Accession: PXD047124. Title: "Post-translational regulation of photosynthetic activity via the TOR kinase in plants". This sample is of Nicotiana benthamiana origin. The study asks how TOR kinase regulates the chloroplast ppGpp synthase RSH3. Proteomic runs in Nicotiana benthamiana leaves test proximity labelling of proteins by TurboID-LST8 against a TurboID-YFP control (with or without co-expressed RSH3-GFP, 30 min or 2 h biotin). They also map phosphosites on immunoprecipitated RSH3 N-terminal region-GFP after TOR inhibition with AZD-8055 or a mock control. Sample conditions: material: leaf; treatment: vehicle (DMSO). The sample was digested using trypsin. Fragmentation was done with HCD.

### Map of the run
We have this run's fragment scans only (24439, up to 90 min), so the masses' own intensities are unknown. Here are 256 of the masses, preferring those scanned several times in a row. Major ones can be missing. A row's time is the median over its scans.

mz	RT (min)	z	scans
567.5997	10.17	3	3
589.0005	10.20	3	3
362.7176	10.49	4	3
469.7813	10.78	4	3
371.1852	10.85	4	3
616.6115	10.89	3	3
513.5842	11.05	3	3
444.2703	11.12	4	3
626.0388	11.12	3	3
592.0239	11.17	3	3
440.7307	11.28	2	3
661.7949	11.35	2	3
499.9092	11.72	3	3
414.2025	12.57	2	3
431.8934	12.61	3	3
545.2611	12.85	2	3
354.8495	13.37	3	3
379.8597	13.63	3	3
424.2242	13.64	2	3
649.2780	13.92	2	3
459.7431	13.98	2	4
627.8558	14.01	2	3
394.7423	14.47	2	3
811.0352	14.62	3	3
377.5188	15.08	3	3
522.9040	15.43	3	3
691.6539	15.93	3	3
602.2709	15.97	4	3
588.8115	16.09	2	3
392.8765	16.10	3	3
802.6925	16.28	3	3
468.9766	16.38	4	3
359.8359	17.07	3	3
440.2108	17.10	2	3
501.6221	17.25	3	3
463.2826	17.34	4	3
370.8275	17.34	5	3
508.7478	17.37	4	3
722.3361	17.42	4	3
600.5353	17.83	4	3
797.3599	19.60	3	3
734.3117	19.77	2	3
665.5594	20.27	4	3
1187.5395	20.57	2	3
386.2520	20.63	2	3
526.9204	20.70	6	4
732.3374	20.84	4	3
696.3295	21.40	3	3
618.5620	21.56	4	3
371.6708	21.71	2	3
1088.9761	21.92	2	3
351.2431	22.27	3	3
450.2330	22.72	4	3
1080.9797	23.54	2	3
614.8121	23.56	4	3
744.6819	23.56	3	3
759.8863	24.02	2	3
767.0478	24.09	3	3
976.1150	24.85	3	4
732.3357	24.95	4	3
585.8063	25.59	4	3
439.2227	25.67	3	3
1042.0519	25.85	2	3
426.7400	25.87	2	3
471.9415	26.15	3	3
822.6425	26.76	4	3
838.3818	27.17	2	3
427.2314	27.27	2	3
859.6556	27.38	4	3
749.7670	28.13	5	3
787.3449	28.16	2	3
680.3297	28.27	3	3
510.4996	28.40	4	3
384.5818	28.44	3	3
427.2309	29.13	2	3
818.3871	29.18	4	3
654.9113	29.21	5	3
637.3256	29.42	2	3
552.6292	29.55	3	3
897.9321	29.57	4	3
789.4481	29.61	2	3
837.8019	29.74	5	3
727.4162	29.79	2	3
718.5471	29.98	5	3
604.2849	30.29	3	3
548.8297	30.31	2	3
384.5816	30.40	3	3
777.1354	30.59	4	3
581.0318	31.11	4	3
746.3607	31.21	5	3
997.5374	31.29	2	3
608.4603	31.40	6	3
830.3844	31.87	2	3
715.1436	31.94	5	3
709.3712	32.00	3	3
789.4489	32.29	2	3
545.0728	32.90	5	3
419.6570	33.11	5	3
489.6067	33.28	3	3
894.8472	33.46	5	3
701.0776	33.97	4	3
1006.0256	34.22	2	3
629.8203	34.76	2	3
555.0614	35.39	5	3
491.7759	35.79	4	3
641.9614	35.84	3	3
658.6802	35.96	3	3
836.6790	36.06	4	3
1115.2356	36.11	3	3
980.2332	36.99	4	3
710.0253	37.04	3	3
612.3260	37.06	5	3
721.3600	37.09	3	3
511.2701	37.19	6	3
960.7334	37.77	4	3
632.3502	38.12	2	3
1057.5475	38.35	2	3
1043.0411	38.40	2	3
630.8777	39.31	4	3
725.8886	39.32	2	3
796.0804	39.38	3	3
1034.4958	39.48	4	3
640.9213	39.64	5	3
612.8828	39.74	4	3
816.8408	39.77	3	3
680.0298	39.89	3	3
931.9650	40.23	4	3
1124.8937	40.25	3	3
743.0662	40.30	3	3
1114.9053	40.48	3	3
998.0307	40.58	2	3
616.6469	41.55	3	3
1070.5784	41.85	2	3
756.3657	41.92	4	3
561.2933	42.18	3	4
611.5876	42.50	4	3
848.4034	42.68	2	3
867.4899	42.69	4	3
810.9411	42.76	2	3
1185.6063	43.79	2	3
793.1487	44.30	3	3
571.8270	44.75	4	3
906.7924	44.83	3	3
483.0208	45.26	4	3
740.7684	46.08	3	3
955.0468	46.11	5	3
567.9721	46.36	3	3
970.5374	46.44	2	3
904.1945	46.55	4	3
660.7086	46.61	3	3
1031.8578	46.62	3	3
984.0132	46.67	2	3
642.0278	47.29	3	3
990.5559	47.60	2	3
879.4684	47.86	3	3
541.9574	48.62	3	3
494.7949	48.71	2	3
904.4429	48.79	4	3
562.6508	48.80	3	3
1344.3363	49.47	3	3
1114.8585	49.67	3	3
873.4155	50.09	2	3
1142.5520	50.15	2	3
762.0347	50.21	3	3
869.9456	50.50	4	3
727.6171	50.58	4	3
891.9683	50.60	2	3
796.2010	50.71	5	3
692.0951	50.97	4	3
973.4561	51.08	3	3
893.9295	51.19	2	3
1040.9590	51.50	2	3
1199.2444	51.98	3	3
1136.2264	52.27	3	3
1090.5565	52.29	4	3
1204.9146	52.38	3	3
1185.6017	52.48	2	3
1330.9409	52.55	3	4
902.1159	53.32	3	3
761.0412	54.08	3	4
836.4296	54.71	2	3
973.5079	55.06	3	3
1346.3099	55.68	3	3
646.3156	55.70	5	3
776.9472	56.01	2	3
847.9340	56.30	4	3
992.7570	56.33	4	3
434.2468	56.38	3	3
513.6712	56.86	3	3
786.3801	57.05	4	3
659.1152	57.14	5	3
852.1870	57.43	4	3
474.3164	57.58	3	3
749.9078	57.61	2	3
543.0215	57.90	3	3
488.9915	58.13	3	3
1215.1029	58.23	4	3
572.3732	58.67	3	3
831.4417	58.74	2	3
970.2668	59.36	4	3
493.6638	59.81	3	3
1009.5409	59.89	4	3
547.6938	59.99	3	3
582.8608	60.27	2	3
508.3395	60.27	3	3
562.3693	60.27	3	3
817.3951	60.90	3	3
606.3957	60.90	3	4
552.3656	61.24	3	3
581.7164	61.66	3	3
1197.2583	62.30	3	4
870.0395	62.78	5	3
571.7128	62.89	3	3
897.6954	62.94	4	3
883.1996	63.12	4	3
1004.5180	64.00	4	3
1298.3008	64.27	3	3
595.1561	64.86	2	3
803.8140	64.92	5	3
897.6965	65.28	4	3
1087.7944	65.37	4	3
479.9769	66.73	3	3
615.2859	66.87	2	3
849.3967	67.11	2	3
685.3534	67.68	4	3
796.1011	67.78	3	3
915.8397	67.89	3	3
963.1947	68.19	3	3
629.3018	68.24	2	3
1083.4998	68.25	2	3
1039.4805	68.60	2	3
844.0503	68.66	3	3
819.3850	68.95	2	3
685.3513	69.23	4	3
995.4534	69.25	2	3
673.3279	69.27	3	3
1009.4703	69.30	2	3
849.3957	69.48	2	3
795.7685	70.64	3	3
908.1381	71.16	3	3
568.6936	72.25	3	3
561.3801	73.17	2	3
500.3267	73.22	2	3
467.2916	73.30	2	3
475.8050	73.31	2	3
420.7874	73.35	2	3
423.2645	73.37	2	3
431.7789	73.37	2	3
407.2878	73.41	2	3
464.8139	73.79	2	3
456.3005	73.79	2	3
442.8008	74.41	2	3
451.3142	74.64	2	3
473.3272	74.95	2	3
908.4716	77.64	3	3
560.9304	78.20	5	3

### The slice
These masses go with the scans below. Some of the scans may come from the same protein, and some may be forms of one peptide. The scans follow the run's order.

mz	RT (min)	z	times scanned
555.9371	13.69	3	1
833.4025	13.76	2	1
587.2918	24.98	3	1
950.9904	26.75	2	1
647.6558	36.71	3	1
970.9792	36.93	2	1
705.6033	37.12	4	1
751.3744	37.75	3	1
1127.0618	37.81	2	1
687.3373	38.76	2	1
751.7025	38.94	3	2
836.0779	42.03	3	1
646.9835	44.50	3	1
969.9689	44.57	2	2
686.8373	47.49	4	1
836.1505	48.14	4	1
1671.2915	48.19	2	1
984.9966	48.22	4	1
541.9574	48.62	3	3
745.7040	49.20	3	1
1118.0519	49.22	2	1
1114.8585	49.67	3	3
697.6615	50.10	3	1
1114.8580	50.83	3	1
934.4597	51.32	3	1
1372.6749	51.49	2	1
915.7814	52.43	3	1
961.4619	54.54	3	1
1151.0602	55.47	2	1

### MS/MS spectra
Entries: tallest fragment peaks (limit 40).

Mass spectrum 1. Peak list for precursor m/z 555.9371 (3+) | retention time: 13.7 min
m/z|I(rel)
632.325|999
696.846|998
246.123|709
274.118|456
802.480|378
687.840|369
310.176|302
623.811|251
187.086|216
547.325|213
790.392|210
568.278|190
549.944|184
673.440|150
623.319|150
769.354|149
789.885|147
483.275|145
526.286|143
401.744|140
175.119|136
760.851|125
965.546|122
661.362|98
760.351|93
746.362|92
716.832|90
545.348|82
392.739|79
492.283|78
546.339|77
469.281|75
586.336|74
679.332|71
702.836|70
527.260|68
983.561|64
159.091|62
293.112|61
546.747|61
Peptide: SWEPDRQDRYVSK
Assignment confidence: very high
Could also be: none
Source protein: Catalase isozyme 1 (CAT-1, P49319, Nicotiana tabacum)
Annotation: y8(2+) 526.286, y10(2+) 632.325, y11(2+) 696.846, y12(2+) 789.885, b2 274.118, b11(2+) 716.832, b12(2+) 760.351, y10-H2O(2+) 623.319, y10-NH3(2+) 623.811, y11-H2O(2+) 687.840, a2 246.123, imm W 159.091, b12(2+) M+1 760.851, y12(2+) M+1 790.392

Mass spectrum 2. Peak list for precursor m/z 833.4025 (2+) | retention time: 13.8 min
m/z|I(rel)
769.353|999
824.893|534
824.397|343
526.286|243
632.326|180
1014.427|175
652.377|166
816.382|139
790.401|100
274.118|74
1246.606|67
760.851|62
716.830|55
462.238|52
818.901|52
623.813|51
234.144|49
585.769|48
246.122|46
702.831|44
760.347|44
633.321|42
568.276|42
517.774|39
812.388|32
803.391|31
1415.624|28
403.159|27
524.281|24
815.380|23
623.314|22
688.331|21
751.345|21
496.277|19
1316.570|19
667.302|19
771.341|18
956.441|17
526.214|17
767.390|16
Same neutral mass as scan 1, in a different charge state and at about the same time. The peaks in common include that scan's b2, b11(2+), b12(2+), y8(2+) and y10(2+).
Peptide: SWEPDRQDRYVSK
Assignment confidence: very high
Could also be: none
Source protein: Catalase isozyme 1 (CAT-1, P49319, Nicotiana tabacum)
Annotation: y2 234.144, y4 496.277, y5 652.377, y8(2+) 526.286, y10(2+) 632.326, b2 274.118, b3 403.159, b6 771.341, b8 1014.427, b9(2+) 585.769, b10(2+) 667.302, b11(2+) 716.830, b12(2+) 760.347, y8-NH3(2+) 517.774, y10-NH3 1246.606, y10-H2O(2+) 623.314, y10-NH3(2+) 623.813, y11-NH3(2+) 688.331, b10-NH3 1316.570, b11-NH3 1415.624, b12-H2O(2+) 751.345, a2 246.122, precursor-H2O(2+) 824.397, precursor-NH3(2+) 824.893, b12(2+) M+1 760.851

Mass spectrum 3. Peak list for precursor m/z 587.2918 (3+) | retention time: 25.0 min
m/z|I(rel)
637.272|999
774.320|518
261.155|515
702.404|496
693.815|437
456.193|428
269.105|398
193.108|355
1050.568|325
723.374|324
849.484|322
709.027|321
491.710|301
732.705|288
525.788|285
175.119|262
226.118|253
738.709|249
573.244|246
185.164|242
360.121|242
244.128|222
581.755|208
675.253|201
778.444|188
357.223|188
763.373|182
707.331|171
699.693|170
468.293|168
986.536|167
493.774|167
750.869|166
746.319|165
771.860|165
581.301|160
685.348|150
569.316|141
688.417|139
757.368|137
Peptide: HMEGYGVHAYQLINK
Assignment confidence: very high
Could also be: none
Source protein: Catalase isozyme 1 (CAT-1, P49319, Nicotiana tabacum)
Annotation: y2 261.155, y6 778.444, y7 849.484, y8 986.536, y8(2+) 493.774, b2 269.105, b6 675.253, b7 774.320, b8(2+) 456.193, b9(2+) 491.710, b10(2+) 573.244, b11(2+) 637.272, b12(2+) 693.815, y2-NH3 244.128

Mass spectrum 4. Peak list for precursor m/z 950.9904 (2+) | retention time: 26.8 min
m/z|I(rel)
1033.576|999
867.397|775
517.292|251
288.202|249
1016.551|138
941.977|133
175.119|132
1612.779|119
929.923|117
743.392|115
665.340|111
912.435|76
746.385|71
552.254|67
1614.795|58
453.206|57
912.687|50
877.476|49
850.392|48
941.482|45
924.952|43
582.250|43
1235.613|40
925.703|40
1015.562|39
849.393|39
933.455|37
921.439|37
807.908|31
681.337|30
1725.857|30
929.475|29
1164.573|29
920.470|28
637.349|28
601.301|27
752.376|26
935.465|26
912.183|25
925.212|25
Peptide: WVEHLSDPRVTYEIR with an M+1 precursor
Assignment confidence: very high
Could also be: none
Source protein: Catalase isozyme 1 (CAT-1, P49319, Nicotiana tabacum)
Annotation: y1 175.119, y2 288.202, y8 1033.576, y8(2+) 517.292, y12(2+) 743.392, y13(2+) 807.908, b4 552.254, b5 665.340, b6 752.376, b7 867.397, b13 1612.779, b14 1725.857, y8-H2O 1015.562, y8-NH3 1016.551, b7-H2O 849.393, b10-H2O(2+) 601.301, precursor-H2O(2+) 941.482, precursor-NH3(2+) 941.977, HLSD internal 453.206, PRVTYE internal 746.385, b7-H2O M+1 850.392

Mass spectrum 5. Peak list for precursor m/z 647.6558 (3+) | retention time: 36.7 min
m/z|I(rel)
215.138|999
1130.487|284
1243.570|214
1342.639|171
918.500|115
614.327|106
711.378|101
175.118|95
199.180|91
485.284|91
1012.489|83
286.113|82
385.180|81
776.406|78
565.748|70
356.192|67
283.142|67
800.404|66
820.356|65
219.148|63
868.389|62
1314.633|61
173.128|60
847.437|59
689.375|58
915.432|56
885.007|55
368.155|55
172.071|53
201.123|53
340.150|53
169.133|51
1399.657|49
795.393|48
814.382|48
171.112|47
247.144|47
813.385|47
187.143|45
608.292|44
Peptide: FYTREGNFDLVGNNVPV
Assignment confidence: high
Could also be: none
Source protein: Catalase isozyme 1 (CAT-1, P49319, Nicotiana tabacum)
Annotation: y2 215.138, b7 868.389, b9 1130.487, b9(2+) 565.748, b10 1243.570, b11 1342.639, b12 1399.657, b14(2+) 814.382, a2 283.142, GN internal 172.071, GNN internal 286.113, VGNN internal 385.180

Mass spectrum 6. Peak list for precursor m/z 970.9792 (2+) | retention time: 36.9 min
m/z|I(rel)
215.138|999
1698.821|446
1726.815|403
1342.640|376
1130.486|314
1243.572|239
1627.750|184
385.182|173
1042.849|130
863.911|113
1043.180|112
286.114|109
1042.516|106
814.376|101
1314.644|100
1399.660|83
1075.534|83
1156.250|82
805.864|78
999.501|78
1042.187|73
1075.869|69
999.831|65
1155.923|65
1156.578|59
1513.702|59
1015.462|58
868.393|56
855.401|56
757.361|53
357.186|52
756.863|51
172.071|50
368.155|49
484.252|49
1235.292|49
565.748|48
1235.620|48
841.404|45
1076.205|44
Same neutral mass as scan 5, in a different charge state and at about the same time. The peaks in common include scan 5's b7, b9, b9(2+), b10, b11, b12, b14(2+) and y2.
Peptide: FYTREGNFDLVGNNVPV
Assignment confidence: very high
Could also be: none
Source protein: Catalase isozyme 1 (CAT-1, P49319, Nicotiana tabacum)
Annotation: y2 215.138, b7 868.393, b8 1015.462, b9 1130.486, b9(2+) 565.748, b10 1243.572, b11 1342.640, b12 1399.660, b13 1513.702, b13(2+) 757.361, b14 1627.750, b14(2+) 814.376, b15 1726.815, b15(2+) 863.911, b14-NH3(2+) 805.864, b15-NH3(2+) 855.401, a11 1314.644, a15 1698.821, GN internal 172.071, GNN internal 286.114, VGNN internal 385.182

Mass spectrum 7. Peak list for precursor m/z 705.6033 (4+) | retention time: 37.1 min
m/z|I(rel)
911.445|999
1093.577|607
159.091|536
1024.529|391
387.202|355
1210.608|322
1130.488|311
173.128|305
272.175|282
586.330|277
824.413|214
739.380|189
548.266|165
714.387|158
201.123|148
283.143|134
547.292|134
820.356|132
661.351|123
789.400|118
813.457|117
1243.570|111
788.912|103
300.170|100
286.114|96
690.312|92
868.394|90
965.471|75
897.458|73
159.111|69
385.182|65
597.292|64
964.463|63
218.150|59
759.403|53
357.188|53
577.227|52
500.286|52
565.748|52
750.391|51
Relative to scan 5, the neutral mass is about 878.44 Da heavier. Shared peaks include scan 5's b7, b9, b9(2+) and b10. Moved by the same mass: that scan's y2 to 1093.577 (y9 here).
Peptide: FYTREGNFDLVGNNVPVFFNRDAK
Assignment confidence: high
Could also be: none
Source protein: Catalase isozyme 1 (CAT-1, P49319, Nicotiana tabacum)
Annotation: y2 218.150, y6 750.391, y7 897.458, y9 1093.577, y9(2+) 547.292, y13(2+) 739.380, y14(2+) 788.912, b7 868.394, b9 1130.488, b9(2+) 565.748, b10 1243.570, y2-NH3 201.123, y18-H2O(2+) 1024.529, a2 283.143, GNN internal 286.114, VGNN internal 385.182

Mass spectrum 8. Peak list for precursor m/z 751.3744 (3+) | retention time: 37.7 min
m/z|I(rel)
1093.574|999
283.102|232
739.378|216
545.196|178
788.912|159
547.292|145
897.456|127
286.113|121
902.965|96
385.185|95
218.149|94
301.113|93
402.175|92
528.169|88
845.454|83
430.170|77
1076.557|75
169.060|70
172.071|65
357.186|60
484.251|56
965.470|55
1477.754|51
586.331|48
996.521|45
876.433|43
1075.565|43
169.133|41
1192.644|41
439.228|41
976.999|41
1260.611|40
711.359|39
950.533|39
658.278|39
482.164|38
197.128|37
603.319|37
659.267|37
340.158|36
Relative to scan 7, the neutral mass is about 567.28 Da lighter. The peaks in common include that scan's y2, y7, y9, y9(2+), y13(2+) and y14(2+). Shifted by that mass: scan 7's b7 to 301.113 (b3 here).
Peptide: EGNFDLVGNNVPVFFNRDAK
Assignment confidence: very high
Could also be: none
Source protein: Catalase isozyme 1 (CAT-1, P49319, Nicotiana tabacum)
Annotation: y2 218.149, y5 603.319, y7 897.456, y8 996.521, y9 1093.574, y9(2+) 547.292, y10 1192.644, y13 1477.754, y13(2+) 739.378, y14(2+) 788.912, y15(2+) 845.454, y16(2+) 902.965, b3 301.113, y9-H2O 1075.565, y9-NH3 1076.557, b2-H2O 169.060, b3-H2O 283.102, b4-H2O 430.170, b5-H2O 545.196, b6-H2O 658.278, b6-NH3 659.267, VP-CO internal 169.133, GN internal 172.071, VP internal 197.128, GNN internal 286.113

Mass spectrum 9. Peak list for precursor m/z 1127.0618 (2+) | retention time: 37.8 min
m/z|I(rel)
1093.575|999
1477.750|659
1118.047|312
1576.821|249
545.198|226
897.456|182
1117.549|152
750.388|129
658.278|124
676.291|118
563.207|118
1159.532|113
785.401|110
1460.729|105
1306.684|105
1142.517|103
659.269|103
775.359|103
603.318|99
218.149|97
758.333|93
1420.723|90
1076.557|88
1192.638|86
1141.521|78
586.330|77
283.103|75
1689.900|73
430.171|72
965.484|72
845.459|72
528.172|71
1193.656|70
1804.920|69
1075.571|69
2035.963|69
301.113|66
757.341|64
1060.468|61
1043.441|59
Peptide: EGNFDLVGNNVPVFFNRDAK with an M+1 precursor
Assignment confidence: very high
Could also be: none
Source protein: Catalase isozyme 1 (CAT-1, P49319, Nicotiana tabacum)
Annotation: y2 218.149, y5 603.318, y6 750.388, y7 897.456, y9 1093.575, y10 1192.638, y11 1306.684, y12 1420.723, y13 1477.750, y14 1576.821, y15 1689.900, y15(2+) 845.459, y16 1804.920, b3 301.113, b5 563.207, b6 676.291, b7 775.359, b10 1060.468, b11 1159.532, y9-H2O 1075.571, y9-NH3 1076.557, y13-NH3 1460.729, b3-H2O 283.103, b4-H2O 430.171, b5-H2O 545.198, b6-H2O 658.278, b6-NH3 659.269, b7-H2O 757.341, b7-NH3 758.333, b10-NH3 1043.441, b11-H2O 1141.521, b11-NH3 1142.517, precursor-H2O(2+) 1117.549, precursor-NH3(2+) 1118.047

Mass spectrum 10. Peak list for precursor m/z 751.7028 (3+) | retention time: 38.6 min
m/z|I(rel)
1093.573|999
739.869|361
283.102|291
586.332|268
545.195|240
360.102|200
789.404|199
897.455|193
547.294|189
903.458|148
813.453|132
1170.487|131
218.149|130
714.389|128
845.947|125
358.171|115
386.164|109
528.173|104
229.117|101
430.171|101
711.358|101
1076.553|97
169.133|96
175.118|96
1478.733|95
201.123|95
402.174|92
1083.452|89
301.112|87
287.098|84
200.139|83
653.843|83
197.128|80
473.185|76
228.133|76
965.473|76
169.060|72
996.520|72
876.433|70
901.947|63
Compared with scan 8, the neutral mass is about 0.99 Da heavier. Recurring here: that scan's b3, y2, y7, y8, y9 and y9(2+). Shifted by that mass, divided by the ion's charge: scan 8's y13 to 1478.733, y13(2+) to 739.869, y14(2+) to 789.404, y15(2+) to 845.947, y16(2+) to 903.458.
Peptide: EGNFDLVGN(deam)NVPVFFNRDAK
Assignment confidence: high
Could also be: EGNFDLVGNN(deam)VPVFFNRDAK [very low]
Localization is not certain.
Source protein: Catalase isozyme 1 (CAT-1, P49319, Nicotiana tabacum)
Annotation, taking the likeliest candidate: y2 218.149, y7 897.455, y8 996.520, y9 1093.573, y9(2+) 547.294, y11(2+) 653.843, y12(2+) 711.358, y13 1478.733, y13(2+) 739.869, y14(2+) 789.404, y15(2+) 845.947, y16(2+) 903.458, b3 301.112, y2-H2O 200.139, y2-NH3 201.123, y9-NH3 1076.553, b2-H2O 169.060, b3-H2O 283.102, b4-H2O 430.171, b5-H2O 545.195, VP-CO internal 169.133, VP internal 197.128, DL internal 229.117, GN(deam)N internal 287.098, VGN(deam)N internal 386.164

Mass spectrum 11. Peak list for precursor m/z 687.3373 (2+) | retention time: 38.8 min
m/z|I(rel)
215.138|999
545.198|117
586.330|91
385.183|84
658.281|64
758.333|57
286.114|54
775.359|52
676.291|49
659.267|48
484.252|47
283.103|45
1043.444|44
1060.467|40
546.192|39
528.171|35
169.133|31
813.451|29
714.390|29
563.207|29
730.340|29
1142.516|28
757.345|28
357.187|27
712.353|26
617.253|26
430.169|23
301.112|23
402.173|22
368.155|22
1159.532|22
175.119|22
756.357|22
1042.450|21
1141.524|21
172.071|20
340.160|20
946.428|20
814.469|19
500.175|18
Compared with scan 6, the neutral mass is about 567.28 Da lighter. Recurring here: that scan's y2. Moved by the same mass: scan 6's b7 to 301.112 (b3 here), b9 to 563.207 (b5 here), b10 to 676.291 (b6 here), b11 to 775.359 (b7 here), b13 to 946.428 (b9 here).
Peptide: EGNFDLVGNNVPV
Assignment confidence: very high
Could also be: none
Source protein: Catalase isozyme 1 (CAT-1, P49319, Nicotiana tabacum)
Annotation: y2 215.138, b3 301.112, b5 563.207, b6 676.291, b7 775.359, b9 946.428, b10 1060.467, b11 1159.532, b3-H2O 283.103, b4-H2O 430.169, b5-H2O 545.198, b6-H2O 658.281, b6-NH3 659.267, b7-H2O 757.345, b7-NH3 758.333, b10-H2O 1042.450, b10-NH3 1043.444, b11-H2O 1141.524, b11-NH3 1142.516, GN internal 172.071, GNN internal 286.114, VGNN internal 385.183

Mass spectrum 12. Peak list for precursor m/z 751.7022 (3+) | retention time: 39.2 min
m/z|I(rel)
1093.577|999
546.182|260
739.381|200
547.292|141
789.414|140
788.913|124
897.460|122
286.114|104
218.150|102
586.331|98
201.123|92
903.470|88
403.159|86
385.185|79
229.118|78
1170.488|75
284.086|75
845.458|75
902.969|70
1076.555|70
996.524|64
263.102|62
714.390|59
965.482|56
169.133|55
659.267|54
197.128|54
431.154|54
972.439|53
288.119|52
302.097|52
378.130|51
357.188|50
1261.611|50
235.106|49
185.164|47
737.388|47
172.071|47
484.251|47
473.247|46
Same precursor as scan 10. A modification may sit on another residue here, which would move the fragments between the two sites. The peaks in common include that scan's y2, y7, y8, y9 and y9(2+).
Peptide: EGN(deam)FDLVGNNVPVFFNRDAK
Assignment confidence: high
Could also be: none
Source protein: Catalase isozyme 1 (CAT-1, P49319, Nicotiana tabacum)
Annotation: y2 218.150, y7 897.460, y8 996.524, y9 1093.577, y9(2+) 547.292, y13(2+) 739.381, y14(2+) 788.913, y15(2+) 845.458, y16(2+) 902.969, b3 302.097, y2-NH3 201.123, y9-NH3 1076.555, b3-H2O 284.086, b4-H2O 431.154, b5-H2O 546.182, b6-H2O 659.267, VP-CO internal 169.133, GN internal 172.071, VP internal 197.128, DL internal 229.118, N(deam)F-CO internal 235.106, N(deam)F internal 263.102, GNN internal 286.114, N(deam)FD internal 378.130, VGNN internal 385.185, y14(2+) M+1 789.414, y16(2+) M+1 903.470

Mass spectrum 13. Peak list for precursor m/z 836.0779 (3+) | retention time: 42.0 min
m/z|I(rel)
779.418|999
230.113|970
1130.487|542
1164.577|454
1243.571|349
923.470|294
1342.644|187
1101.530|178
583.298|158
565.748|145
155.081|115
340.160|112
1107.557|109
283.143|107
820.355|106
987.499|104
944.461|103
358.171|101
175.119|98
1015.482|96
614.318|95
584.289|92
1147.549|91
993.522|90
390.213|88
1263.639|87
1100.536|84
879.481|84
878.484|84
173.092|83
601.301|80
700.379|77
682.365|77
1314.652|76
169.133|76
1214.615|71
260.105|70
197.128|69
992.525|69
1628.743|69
Compared with scan 7, the neutral mass is about 313.17 Da lighter. Shared peaks include scan 7's b9, b9(2+) and b10.
Peptide: FYTREGNFDLVGN(deam)NVPVFFNR
Assignment confidence: low
Could also be: FYTREGNFDLVGNN(deam)VPVFFNR [low]
Localization is not certain.
Source protein: Catalase isozyme 1 (CAT-1, P49319, Nicotiana tabacum)
Annotation, taking the likeliest candidate: y1 175.119, y4 583.298, y5 682.365, y6 779.418, y6(2+) 390.213, y7 878.484, y8 992.525, y9 1107.557, y10 1164.577, y11 1263.639, b9 1130.487, b9(2+) 565.748, b10 1243.571, b11 1342.644, b14 1628.743, y10-NH3 1147.549, b5-H2O(2+) 340.160, a2 283.143, a11 1314.652, VP-CO internal 169.133, VP internal 197.128, y7 M+1 879.481

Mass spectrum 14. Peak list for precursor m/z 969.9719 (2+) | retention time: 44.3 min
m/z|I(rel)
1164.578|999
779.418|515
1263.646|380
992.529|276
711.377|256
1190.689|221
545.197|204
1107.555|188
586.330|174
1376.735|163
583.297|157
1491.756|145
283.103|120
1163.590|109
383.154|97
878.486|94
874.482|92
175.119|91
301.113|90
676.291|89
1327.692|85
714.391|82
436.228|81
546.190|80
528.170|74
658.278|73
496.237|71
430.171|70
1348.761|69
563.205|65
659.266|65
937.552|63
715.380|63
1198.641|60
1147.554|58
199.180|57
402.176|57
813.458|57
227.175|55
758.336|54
Compared with scan 10, the neutral mass is about 314.16 Da lighter. Shared peaks include scan 10's b3. Moved by the same mass: that scan's y7 to 583.297 (y4 here), y9 to 779.418 (y6 here), y13 to 1164.578 (y10 here).
Peptide: EGNFDLVGN(deam)NVPVFFNR
Assignment confidence: high
Could also be: none
Source protein: Catalase isozyme 1 (CAT-1, P49319, Nicotiana tabacum)
Annotation: y1 175.119, y3 436.228, y4 583.297, y6 779.418, y7 878.486, y8 992.529, y9 1107.555, y10 1164.578, y11 1263.646, y12 1376.735, y13 1491.756, b3 301.113, b5 563.205, b6 676.291, y10-NH3 1147.554, b3-H2O 283.103, b4-H2O 430.171, b5-H2O 545.197, b6-H2O 658.278, b6-NH3 659.266, b7-NH3 758.336

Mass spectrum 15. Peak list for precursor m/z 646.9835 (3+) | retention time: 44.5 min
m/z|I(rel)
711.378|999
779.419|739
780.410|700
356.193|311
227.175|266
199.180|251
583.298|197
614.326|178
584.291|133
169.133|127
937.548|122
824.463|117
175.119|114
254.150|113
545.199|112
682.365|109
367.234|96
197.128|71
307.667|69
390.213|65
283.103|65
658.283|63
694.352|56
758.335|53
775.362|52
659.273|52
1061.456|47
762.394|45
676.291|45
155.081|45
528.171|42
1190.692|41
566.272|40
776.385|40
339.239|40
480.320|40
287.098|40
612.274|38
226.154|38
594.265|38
Peptide: EGNFDLVGNN(deam)VPVFFNR
Assignment confidence: low
Could also be: EGNFDLVGN(deam)NVPVFFNR [low]
Localization is not certain.
Source protein: Catalase isozyme 1 (CAT-1, P49319, Nicotiana tabacum)
Annotation, taking the likeliest candidate: y1 175.119, y4 583.298, y5 682.365, y6 779.419, y6(2+) 390.213, b6 676.291, b7 775.362, b10 1061.456, y4-NH3 566.272, y6-NH3 762.394, b3-H2O 283.103, b5-H2O 545.199, b6-H2O 658.283, b7-NH3 758.335, GNN(deam) internal 287.098

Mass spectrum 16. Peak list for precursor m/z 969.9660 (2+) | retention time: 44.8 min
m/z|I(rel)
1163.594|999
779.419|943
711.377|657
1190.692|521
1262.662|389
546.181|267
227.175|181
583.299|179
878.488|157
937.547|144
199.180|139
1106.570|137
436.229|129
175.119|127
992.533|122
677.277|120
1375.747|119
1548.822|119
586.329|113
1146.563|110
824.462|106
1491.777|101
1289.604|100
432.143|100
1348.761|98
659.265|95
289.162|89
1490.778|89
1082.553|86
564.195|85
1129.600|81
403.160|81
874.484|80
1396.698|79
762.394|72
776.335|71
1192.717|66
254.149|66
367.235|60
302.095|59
Same precursor as scan 14. A modification may sit on another residue here, which would move the fragments between the two sites. Recurring here: scan 14's y1, y3, y4, y6, y7 and y8.
Peptide: EGN(deam)FDLVGNNVPVFFNR
Assignment confidence: high
Could also be: none
Source protein: Catalase isozyme 1 (CAT-1, P49319, Nicotiana tabacum)
Annotation: y1 175.119, y2 289.162, y3 436.229, y4 583.299, y6 779.419, y7 878.488, y8 992.533, y9 1106.570, y10 1163.594, y11 1262.662, y12 1375.747, y13 1490.778, b3 302.095, b5 564.195, b6 677.277, y6-NH3 762.394, y10-NH3 1146.563, b4-NH3 432.143, b5-H2O 546.181, b6-H2O 659.265, y13 M+1 1491.777

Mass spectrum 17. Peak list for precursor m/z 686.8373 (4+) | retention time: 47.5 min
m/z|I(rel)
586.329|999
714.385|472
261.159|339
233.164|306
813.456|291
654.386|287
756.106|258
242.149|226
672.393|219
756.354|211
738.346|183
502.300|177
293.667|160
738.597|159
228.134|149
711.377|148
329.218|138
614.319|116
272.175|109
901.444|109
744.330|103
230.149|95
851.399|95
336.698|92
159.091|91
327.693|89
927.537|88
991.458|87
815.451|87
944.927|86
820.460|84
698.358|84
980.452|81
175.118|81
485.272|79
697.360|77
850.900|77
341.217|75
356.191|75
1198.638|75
Peptide: LFIQIMDTEDVDKFDFDPLDVTK
Assignment confidence: low
Could also be: none
Source protein: Catalase isozyme 1 (CAT-1, P49319, Nicotiana tabacum), if the peptide is right
Annotation: y6 672.393, y6(2+) 336.698, b2 261.159, b4 502.300, y2-H2O 230.149, y3-H2O 329.218, y6-H2O 654.386, y6-H2O(2+) 327.693, y17-NH3(2+) 991.458, b4-NH3 485.272, a2 233.164

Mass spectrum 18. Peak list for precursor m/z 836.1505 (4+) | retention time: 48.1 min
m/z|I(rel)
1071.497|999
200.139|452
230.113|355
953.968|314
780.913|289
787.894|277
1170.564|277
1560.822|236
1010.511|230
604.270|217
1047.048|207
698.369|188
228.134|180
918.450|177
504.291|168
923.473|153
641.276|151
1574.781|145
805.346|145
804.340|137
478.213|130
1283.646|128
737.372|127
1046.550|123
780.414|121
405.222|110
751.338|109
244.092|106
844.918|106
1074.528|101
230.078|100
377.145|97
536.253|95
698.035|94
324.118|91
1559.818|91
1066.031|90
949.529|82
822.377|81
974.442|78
Peptide: NIDNFFAENEQLAFNPGHIVPGLYYSEDK
Assignment confidence: very high
Could also be: none
Source protein: Catalase isozyme 1 (CAT-1, P49319, Nicotiana tabacum)
Annotation: y4 478.213, y5 641.276, y6 804.340, y8 974.442, y9 1071.497, y9(2+) 536.253, y10 1170.564, y11 1283.646, y14 1574.781, y14(2+) 787.894, y15(2+) 844.918, y16(2+) 918.450, y17(2+) 953.968, y18(2+) 1010.511, b2 228.134, b5 604.270, b6 751.338, b7 822.377, y19-NH3(2+) 1066.031, b7-NH3 805.346, a2 200.139, DN internal 230.078, EN internal 244.092, DNF internal 377.145, PGHI internal 405.222, PGHIV internal 504.291

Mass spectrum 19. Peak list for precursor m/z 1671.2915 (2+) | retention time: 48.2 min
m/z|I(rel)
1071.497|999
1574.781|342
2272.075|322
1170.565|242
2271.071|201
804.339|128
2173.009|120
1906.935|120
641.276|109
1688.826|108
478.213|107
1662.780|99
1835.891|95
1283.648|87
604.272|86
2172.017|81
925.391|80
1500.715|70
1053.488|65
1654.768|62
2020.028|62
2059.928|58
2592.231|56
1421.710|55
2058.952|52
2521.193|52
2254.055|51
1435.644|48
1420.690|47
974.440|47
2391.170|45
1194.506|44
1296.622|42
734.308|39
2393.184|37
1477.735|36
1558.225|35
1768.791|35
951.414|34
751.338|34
The same neutral mass as scan 18, in a different charge state and at about the same time. Recurring here: scan 18's y4, y5, y6, y8, y9, y10, y11 and y14.
Peptide: NIDNFFAENEQLAFNPGHIVPGLYYSEDK
Assignment confidence: very high
Could also be: none
Source protein: Catalase isozyme 1 (CAT-1, P49319, Nicotiana tabacum)
Annotation: y4 478.213, y5 641.276, y6 804.339, y8 974.440, y9 1071.497, y10 1170.565, y11 1283.648, y12 1420.690, y13 1477.735, y14 1574.781, y15 1688.826, y16 1835.891, y17 1906.935, y18 2020.028, y21 2391.170, b5 604.272, b6 751.338, b8 951.414, b10 1194.506, b12 1435.644, b18 2058.952, b19 2172.017, b20 2271.071, y9-H2O 1053.488, b6-NH3 734.308, b20-NH3 2254.055, b23-NH3 2521.193, precursor-NH3(2+) 1662.780, b19 M+1 2173.009, b20 M+1 2272.075

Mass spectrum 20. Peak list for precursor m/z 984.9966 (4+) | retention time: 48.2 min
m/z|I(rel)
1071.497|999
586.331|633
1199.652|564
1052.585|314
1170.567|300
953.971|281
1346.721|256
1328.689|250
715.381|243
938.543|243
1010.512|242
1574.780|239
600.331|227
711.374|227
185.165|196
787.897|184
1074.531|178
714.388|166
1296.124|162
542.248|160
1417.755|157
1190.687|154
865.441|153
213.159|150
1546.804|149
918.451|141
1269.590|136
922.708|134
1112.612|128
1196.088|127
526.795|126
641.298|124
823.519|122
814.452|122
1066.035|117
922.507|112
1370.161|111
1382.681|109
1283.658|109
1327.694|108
Compared with scan 18, this peptide measures about 595.38 Da heavier. Recurring here: scan 18's y9, y10, y11, y14, y14(2+), y16(2+), y17(2+) and y18(2+). Shifted by that mass: that scan's b2 to 823.519 (b7 here), b5 to 1199.652 (b10 here), b6 to 1346.721 (b11 here), b7 to 1417.755 (b12 here).
Peptide: LVLNRNIDNFFAENEQLAFNPGHIVPGLYYSEDK
Assignment confidence: high
Could also be: none
Source protein: Catalase isozyme 1 (CAT-1, P49319, Nicotiana tabacum)
Annotation: y9 1071.497, y10 1170.567, y11 1283.658, y14 1574.780, y14(2+) 787.897, y16(2+) 918.451, y17(2+) 953.971, y18(2+) 1010.512, y19(2+) 1074.531, y21(2+) 1196.088, y23(2+) 1296.124, b2 213.159, b7 823.519, b8 938.543, b9 1052.585, b9(2+) 526.795, b10 1199.652, b10(2+) 600.331, b11 1346.721, b12 1417.755, b13 1546.804, y19-NH3(2+) 1066.035, a2 185.165

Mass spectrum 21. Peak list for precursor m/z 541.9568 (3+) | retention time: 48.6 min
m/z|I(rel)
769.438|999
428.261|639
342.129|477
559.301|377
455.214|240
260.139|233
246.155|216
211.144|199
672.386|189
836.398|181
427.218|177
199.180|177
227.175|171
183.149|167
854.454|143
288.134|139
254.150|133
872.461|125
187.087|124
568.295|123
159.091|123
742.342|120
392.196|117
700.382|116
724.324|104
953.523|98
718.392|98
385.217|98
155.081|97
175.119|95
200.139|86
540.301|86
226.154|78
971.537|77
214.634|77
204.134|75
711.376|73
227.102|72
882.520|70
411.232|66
Peptide: TWPEDILPLMPVGR
Assignment confidence: very high
Could also be: none
Source protein: Catalase isozyme 1 (CAT-1, P49319, Nicotiana tabacum)
Annotation: y1 175.119, y4 428.261, y4(2+) 214.634, y5 559.301, y6 672.386, y7 769.438, y8 882.520, b2 288.134, b6 742.342, y4-NH3 411.232, b6-H2O 724.324, a2 260.139, LP-CO internal 183.149, IL-CO internal 199.180, LP internal 211.144, PE internal 227.102, IL internal 227.175, PVG internal 254.150, PED internal 342.129, PEDI internal 455.214, PEDIL internal 568.295, imm W 159.091

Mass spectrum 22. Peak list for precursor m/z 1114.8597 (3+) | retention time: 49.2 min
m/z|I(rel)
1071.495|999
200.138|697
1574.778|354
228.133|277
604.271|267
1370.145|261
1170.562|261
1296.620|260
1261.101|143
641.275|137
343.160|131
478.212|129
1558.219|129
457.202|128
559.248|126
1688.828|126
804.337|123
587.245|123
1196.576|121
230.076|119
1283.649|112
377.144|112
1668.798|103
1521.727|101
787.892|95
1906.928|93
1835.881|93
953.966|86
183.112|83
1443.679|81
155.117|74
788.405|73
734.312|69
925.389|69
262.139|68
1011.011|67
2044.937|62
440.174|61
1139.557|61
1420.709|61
Compared with scan 18, the neutral mass is about 0.98 Da heavier. The peaks in common include scan 18's y5, y6, y9, y10, y11, y14, y14(2+) and y17(2+).
Peptide: NIDNFFAENEQ(deam)LAFNPGHIVPGLYYSEDK
Assignment confidence: moderate
Could also be: NIDNFFAEN(deam)EQLAFNPGHIVPGLYYSEDK [very low]
Localization is not certain.
Source protein: Catalase isozyme 1 (CAT-1, P49319, Nicotiana tabacum)
Annotation, taking the likeliest candidate: y2 262.139, y4 478.212, y5 641.275, y6 804.337, y9 1071.495, y10 1170.562, y11 1283.649, y12 1420.709, y14 1574.778, y14(2+) 787.892, y15 1688.828, y16 1835.881, y17 1906.928, y17(2+) 953.966, y20(2+) 1139.557, y21(2+) 1196.576, y22(2+) 1261.101, y23(2+) 1296.620, y24(2+) 1370.145, y25(2+) 1443.679, y27(2+) 1558.219, b2 228.133, b3 343.160, b4 457.202, b5 604.271, b4-NH3 440.174, b5-NH3 587.245, b6-NH3 734.312, a2 200.138, DN internal 230.076, DNF internal 377.144

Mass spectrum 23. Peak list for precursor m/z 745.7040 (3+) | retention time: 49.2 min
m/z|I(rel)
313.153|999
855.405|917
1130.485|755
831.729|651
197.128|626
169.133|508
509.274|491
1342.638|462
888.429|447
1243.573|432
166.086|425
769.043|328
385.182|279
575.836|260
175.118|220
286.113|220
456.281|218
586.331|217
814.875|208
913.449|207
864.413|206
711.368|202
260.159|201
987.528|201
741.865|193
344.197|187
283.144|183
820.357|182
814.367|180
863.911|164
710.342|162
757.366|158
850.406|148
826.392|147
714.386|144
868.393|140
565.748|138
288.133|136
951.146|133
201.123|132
Against scan 5, the neutral mass is about 294.14 Da heavier. Shared peaks include scan 5's b7, b9, b9(2+), b10 and b11. Shifted by that mass: scan 5's y2 to 509.274 (y4 here).
Peptide: FYTREGNFDLVGNNVPVFF
Assignment confidence: very high
Could also be: none
Source protein: Catalase isozyme 1 (CAT-1, P49319, Nicotiana tabacum)
Annotation: y1 166.086, y2 313.153, y4 509.274, b7 868.393, b9 1130.485, b9(2+) 565.748, b10 1243.573, b11 1342.638, b15(2+) 863.911, b15-NH3(2+) 855.405, a2 283.144, VP-CO internal 169.133, VP internal 197.128, GNN internal 286.113, PVF internal 344.197, VGNN internal 385.182, b15(2+) M+1 864.413

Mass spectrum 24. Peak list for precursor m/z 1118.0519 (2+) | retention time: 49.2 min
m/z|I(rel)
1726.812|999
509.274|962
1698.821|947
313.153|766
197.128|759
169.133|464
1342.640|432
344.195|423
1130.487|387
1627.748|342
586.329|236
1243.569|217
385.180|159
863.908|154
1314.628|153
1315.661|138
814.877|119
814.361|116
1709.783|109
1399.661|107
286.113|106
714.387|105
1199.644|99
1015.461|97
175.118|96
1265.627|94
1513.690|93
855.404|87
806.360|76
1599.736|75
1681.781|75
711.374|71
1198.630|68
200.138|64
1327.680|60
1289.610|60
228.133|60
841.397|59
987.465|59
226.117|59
The same neutral mass as scan 23, at another charge and at about the same time. The peaks in common include scan 23's b9, b10, b11, b15(2+), y2 and y4.
Peptide: FYTREGNFDLVGNNVPVFF
Assignment confidence: very high
Could also be: none
Source protein: Catalase isozyme 1 (CAT-1, P49319, Nicotiana tabacum)
Annotation: y2 313.153, y4 509.274, b8 1015.461, b9 1130.487, b10 1243.569, b11 1342.640, b12 1399.661, b13 1513.690, b14 1627.748, b15 1726.812, b15(2+) 863.908, b15-NH3 1709.783, b15-NH3(2+) 855.404, a8 987.465, a15 1698.821, VP-CO internal 169.133, VP internal 197.128, GNN internal 286.113, PVF internal 344.195, VGNN internal 385.180

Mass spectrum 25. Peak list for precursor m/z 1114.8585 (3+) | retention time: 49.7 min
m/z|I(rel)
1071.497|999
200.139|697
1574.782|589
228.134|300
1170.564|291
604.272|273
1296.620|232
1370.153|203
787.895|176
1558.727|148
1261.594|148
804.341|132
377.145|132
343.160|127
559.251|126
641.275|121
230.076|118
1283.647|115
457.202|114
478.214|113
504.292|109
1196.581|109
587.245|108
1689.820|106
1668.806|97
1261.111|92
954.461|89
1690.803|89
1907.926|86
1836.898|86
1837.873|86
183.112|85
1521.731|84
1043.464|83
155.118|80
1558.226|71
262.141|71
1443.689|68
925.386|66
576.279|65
Compared with scan 18, the neutral mass is about 0.98 Da heavier. Recurring here: that scan's y4, y5, y6, y9, y10, y11, y14 and y14(2+). Shifted by that mass, divided by the ion's charge: scan 18's y17(2+) to 954.461.
Peptide: NIDNFFAENEQLAFN(deam)PGHIVPGLYYSEDK
Assignment confidence: very high
Could also be: none
Source protein: Catalase isozyme 1 (CAT-1, P49319, Nicotiana tabacum)
Annotation: y2 262.141, y4 478.214, y5 641.275, y6 804.341, y9 1071.497, y10 1170.564, y11 1283.647, y14 1574.782, y14(2+) 787.895, y15 1689.820, y16 1836.898, y17 1907.926, y17(2+) 954.461, y21(2+) 1196.581, y22(2+) 1261.111, y23(2+) 1296.620, y24(2+) 1370.153, y25(2+) 1443.689, y27(2+) 1558.226, b2 228.134, b3 343.160, b4 457.202, b5 604.272, b5-NH3 587.245, b23-NH3(2+) 1261.594, a2 200.139, a5 576.279, DN internal 230.076, DNF internal 377.145, PGHIV internal 504.292, y27(2+) M+1 1558.727

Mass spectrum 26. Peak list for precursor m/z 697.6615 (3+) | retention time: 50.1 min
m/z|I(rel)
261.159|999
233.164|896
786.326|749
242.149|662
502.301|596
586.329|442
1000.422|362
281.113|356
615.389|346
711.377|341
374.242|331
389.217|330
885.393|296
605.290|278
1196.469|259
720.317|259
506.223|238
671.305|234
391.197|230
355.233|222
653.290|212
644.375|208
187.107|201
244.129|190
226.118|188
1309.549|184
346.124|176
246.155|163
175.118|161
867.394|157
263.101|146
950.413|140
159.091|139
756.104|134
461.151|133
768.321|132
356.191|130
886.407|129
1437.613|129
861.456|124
Peptide: LFIQIMDTEDVDKFDFD
Assignment confidence: very high
Could also be: none
Source protein: Catalase isozyme 1 (CAT-1, P49319, Nicotiana tabacum)
Annotation: y2 281.113, y5 671.305, y6 786.326, y7 885.393, y8 1000.422, b2 261.159, b3 374.242, b4 502.301, b5 615.389, b7 861.456, y2-H2O 263.101, y5-H2O 653.290, y6-H2O 768.321, y7-H2O 867.394, a2 233.164, IQ internal 242.149, DK internal 244.129, DTE internal 346.124, IQI internal 355.233, FIQ internal 389.217, DKF internal 391.197, DTED internal 461.151, DKFD internal 506.223

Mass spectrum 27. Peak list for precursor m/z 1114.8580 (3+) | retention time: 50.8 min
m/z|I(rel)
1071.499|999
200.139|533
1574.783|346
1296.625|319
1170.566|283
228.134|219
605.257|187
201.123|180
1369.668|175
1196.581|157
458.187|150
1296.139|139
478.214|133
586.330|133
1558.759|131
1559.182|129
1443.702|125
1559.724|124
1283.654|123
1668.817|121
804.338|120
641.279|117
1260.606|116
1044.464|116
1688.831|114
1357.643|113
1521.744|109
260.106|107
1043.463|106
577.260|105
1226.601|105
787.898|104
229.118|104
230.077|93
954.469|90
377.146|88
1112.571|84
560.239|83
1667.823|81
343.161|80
The same precursor as scan 25. A modification may sit on another residue here, which would move the fragments between the two sites. Shared peaks include scan 25's y4, y5, y6, y9, y10, y11, y14 and y14(2+).
Peptide: NIDN(deam)FFAENEQLAFNPGHIVPGLYYSEDK
Assignment confidence: high
Could also be: N(deam)IDNFFAENEQLAFNPGHIVPGLYYSEDK [very low]
Localization is not certain.
Source protein: Catalase isozyme 1 (CAT-1, P49319, Nicotiana tabacum)
Annotation, taking the likeliest candidate: y4 478.214, y5 641.279, y6 804.338, y9 1071.499, y10 1170.566, y11 1283.654, y14 1574.783, y14(2+) 787.898, y15 1688.831, y22(2+) 1260.606, y24(2+) 1369.668, b2 228.134, b3 343.161, b4 458.187, b5 605.257, a2 200.139, a5 577.260, ID-CO internal 201.123, ID internal 229.118

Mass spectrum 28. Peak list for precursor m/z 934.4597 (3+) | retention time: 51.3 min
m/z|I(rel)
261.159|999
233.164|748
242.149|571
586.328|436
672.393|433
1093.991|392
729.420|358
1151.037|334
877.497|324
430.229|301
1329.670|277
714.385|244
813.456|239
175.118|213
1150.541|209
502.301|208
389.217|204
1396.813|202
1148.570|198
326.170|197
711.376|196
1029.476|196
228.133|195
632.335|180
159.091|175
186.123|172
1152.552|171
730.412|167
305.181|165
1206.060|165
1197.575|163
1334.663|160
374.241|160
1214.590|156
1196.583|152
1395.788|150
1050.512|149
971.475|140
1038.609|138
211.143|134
Peptide: LFIQIMDTEDVDK(cam)FDFDPLDVTK
Assignment confidence: very low
Could also be: LFIQIMDTE(cam)DVDKFDFDPLDVTK [very low]; LFIQIMD(cam)TEDVDKFDFDPLDVTK [very low]
Localization is not certain.
Source protein: Catalase isozyme 1 (CAT-1, P49319, Nicotiana tabacum), if the peptide is right
Annotation, taking the likeliest candidate: y6 672.393, y10 1196.583, y18(2+) 1093.991, y19(2+) 1150.541, b2 261.159, b3 374.241, b4 502.301, y20-NH3(2+) 1206.060, a2 233.164, DPL internal 326.170, FIQ internal 389.217, y19(2+) M+1 1151.037

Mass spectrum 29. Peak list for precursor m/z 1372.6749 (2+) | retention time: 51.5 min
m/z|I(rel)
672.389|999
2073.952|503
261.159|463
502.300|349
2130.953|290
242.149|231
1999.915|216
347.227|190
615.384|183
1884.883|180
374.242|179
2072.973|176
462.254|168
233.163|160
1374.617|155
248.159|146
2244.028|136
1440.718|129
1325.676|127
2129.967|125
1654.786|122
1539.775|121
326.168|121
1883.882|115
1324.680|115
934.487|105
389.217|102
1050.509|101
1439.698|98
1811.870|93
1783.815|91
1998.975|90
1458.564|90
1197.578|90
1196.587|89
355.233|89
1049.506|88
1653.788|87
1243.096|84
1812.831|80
Against scan 26, the neutral mass is about 653.37 Da heavier. Recurring here: scan 26's b2, b3, b4 and b5. Moved by the same mass: scan 26's y2 to 934.487 (y8 here), y5 to 1324.680 (y11 here), y6 to 1439.698 (y12 here), y8 to 1653.788 (y14 here).
Peptide: LFIQIMDTEDVDKFDFDPLDVTK
Assignment confidence: very high
Could also be: none
Source protein: Catalase isozyme 1 (CAT-1, P49319, Nicotiana tabacum)
Annotation: y2 248.159, y3 347.227, y4 462.254, y6 672.389, y8 934.487, y9 1049.506, y10 1196.587, y11 1324.680, y12 1439.698, y14 1653.788, y16 1883.882, y18 2129.967, b2 261.159, b3 374.242, b4 502.300, b5 615.384, a2 233.163, IQ internal 242.149, DPL internal 326.168, IQI internal 355.233, FIQ internal 389.217, y9 M+1 1050.509, y11 M+1 1325.676, y14 M+1 1654.786, y16 M+1 1884.883, y18 M+1 2130.953

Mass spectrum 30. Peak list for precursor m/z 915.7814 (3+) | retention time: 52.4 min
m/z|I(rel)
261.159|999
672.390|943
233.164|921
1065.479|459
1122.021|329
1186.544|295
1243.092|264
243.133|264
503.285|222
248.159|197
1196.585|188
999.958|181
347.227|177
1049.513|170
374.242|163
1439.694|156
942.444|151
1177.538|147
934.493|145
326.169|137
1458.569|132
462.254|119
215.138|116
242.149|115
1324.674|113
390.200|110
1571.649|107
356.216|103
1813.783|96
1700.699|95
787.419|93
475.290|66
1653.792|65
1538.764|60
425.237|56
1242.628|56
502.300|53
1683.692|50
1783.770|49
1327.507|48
Against scan 29, this peptide measures about 0.99 Da heavier. The peaks in common include scan 29's y4, y6, y8, y9, y10, y11, y12 and y14. Shifted by that mass: scan 29's b4 to 503.285.
Peptide: LFIQ(deam)IMDTEDVDKFDFDPLDVTK
Assignment confidence: high
Could also be: none
Source protein: Catalase isozyme 1 (CAT-1, P49319, Nicotiana tabacum)
Annotation: y2 248.159, y3 347.227, y4 462.254, y6 672.390, y7 787.419, y8 934.493, y9 1049.513, y10 1196.585, y11 1324.674, y12 1439.694, y13 1538.764, y14 1653.792, y16(2+) 942.444, y17(2+) 999.958, y18(2+) 1065.479, y19(2+) 1122.021, y20(2+) 1186.544, y21(2+) 1243.092, b2 261.159, b3 374.242, b4 503.285, y20-H2O(2+) 1177.538, a2 233.164, a4 475.290, IQ(deam)-CO internal 215.138, IQ(deam) internal 243.133, DPL internal 326.169, IQ(deam)I internal 356.216, FIQ(deam) internal 390.200, PLDV internal 425.237

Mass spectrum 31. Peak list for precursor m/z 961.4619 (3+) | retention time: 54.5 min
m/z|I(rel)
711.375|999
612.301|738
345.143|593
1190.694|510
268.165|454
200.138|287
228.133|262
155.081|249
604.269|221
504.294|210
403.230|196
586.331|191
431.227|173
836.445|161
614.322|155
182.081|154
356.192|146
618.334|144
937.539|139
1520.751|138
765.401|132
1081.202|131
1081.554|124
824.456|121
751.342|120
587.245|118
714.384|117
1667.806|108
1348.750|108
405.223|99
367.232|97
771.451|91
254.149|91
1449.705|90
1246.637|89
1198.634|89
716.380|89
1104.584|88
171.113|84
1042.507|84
Relative to scan 19, this peptide measures about 459.20 Da lighter. Recurring here: scan 19's b5 and b6. Moved by the same mass: scan 19's y6 to 345.143 (y2 here), y9 to 612.301 (y5 here), y10 to 711.375 (y6 here), y11 to 824.456 (y7 here).
Peptide: NIDNFFAENEQLAFNPGHIVPGLYY
Assignment confidence: high
Could also be: none
Source protein: Catalase isozyme 1 (CAT-1, P49319, Nicotiana tabacum)
Annotation: y1 182.081, y2 345.143, y5 612.301, y6 711.375, y7 824.456, b2 228.133, b5 604.269, b6 751.342, b5-NH3 587.245, a2 200.138, PG internal 155.081, GL internal 171.113, VPG internal 254.149, PGL internal 268.165, IVPG internal 367.232, PGHI internal 405.223, PGLY internal 431.227, PGHIV internal 504.294

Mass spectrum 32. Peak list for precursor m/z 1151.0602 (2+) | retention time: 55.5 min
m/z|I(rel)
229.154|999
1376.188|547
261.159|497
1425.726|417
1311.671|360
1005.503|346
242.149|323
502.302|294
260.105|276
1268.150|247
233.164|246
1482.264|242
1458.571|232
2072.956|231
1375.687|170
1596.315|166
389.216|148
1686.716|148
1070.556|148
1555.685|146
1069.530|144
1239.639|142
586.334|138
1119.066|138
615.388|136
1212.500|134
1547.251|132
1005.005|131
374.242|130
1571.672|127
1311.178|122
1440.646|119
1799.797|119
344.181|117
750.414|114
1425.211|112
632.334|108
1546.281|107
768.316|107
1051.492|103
Compared with scan 26, this peptide measures about 210.14 Da heavier. Recurring here: that scan's b2, b3, b4 and b5.
Peptide: LFIQIMDTEDVDKFDFDPL
Assignment confidence: high
Could also be: none
Source protein: Catalase isozyme 1 (CAT-1, P49319, Nicotiana tabacum)
Annotation: y2 229.154, y3 344.181, y12 1440.646, y13 1555.685, y14 1686.716, y15 1799.797, b2 261.159, b3 374.242, b4 502.302, b5 615.388, b17 2072.956, a2 233.164, FIQ internal 389.216

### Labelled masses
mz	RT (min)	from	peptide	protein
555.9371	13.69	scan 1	SWEPDRQDRYVSK	CAT-1
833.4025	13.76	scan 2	SWEPDRQDRYVSK	CAT-1
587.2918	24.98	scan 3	HMEGYGVHAYQLINK	CAT-1
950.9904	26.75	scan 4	WVEHLSDPRVTYEIR with an M+1 precursor	CAT-1
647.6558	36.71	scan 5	FYTREGNFDLVGNNVPV	CAT-1
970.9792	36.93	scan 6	FYTREGNFDLVGNNVPV	CAT-1
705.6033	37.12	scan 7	FYTREGNFDLVGNNVPVFFNRDAK	CAT-1
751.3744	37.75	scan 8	EGNFDLVGNNVPVFFNRDAK	CAT-1
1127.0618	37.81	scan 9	EGNFDLVGNNVPVFFNRDAK with an M+1 precursor	CAT-1
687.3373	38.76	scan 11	EGNFDLVGNNVPV	CAT-1
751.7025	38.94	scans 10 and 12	EGNFDLVGN(deam)NVPVFFNRDAK (site uncertain)	CAT-1
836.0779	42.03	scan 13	FYTREGNFDLVGN(deam)NVPVFFNR (site uncertain)	CAT-1
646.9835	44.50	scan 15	EGNFDLVGNN(deam)VPVFFNR (site uncertain)	CAT-1
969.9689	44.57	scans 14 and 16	EGNFDLVGN(deam)NVPVFFNR	CAT-1
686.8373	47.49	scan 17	LFIQIMDTEDVDKFDFDPLDVTK (uncertain)	CAT-1, if the peptide is right
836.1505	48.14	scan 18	NIDNFFAENEQLAFNPGHIVPGLYYSEDK	CAT-1
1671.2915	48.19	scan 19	NIDNFFAENEQLAFNPGHIVPGLYYSEDK	CAT-1
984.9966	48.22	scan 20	LVLNRNIDNFFAENEQLAFNPGHIVPGLYYSEDK	CAT-1
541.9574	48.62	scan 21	TWPEDILPLMPVGR	CAT-1
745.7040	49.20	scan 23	FYTREGNFDLVGNNVPVFF	CAT-1
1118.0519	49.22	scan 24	FYTREGNFDLVGNNVPVFF	CAT-1
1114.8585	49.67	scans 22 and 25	NIDNFFAENEQLAFN(deam)PGHIVPGLYYSEDK	CAT-1
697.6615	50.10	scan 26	LFIQIMDTEDVDKFDFD	CAT-1
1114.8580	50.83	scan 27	NIDN(deam)FFAENEQLAFNPGHIVPGLYYSEDK (site uncertain)	CAT-1
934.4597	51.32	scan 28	LFIQIMDTEDVDK(cam)FDFDPLDVTK (only a guess)	CAT-1, if the peptide is right
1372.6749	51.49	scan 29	LFIQIMDTEDVDKFDFDPLDVTK	CAT-1
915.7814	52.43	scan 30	LFIQ(deam)IMDTEDVDKFDFDPLDVTK	CAT-1
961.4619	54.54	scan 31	NIDNFFAENEQLAFNPGHIVPGLYY	CAT-1
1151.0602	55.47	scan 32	LFIQIMDTEDVDKFDFDPL	CAT-1

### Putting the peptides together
- Scans 1, 2, 3, 4, 5, 6, 7, 8, 9, 10, 11, 12, 13, 14, 15, 16, 18, 19, 20, 21, 22, 23, 24, 25, 26, 27, 29, 30, 31 and 32: 17 peptides of Catalase isozyme 1 (CAT-1, P49319, Nicotiana tabacum). These scans cover residues 126-149, 201-215, 269-339 and 437-464 of its 492 residues. Scans 17 and 28 may belong here too.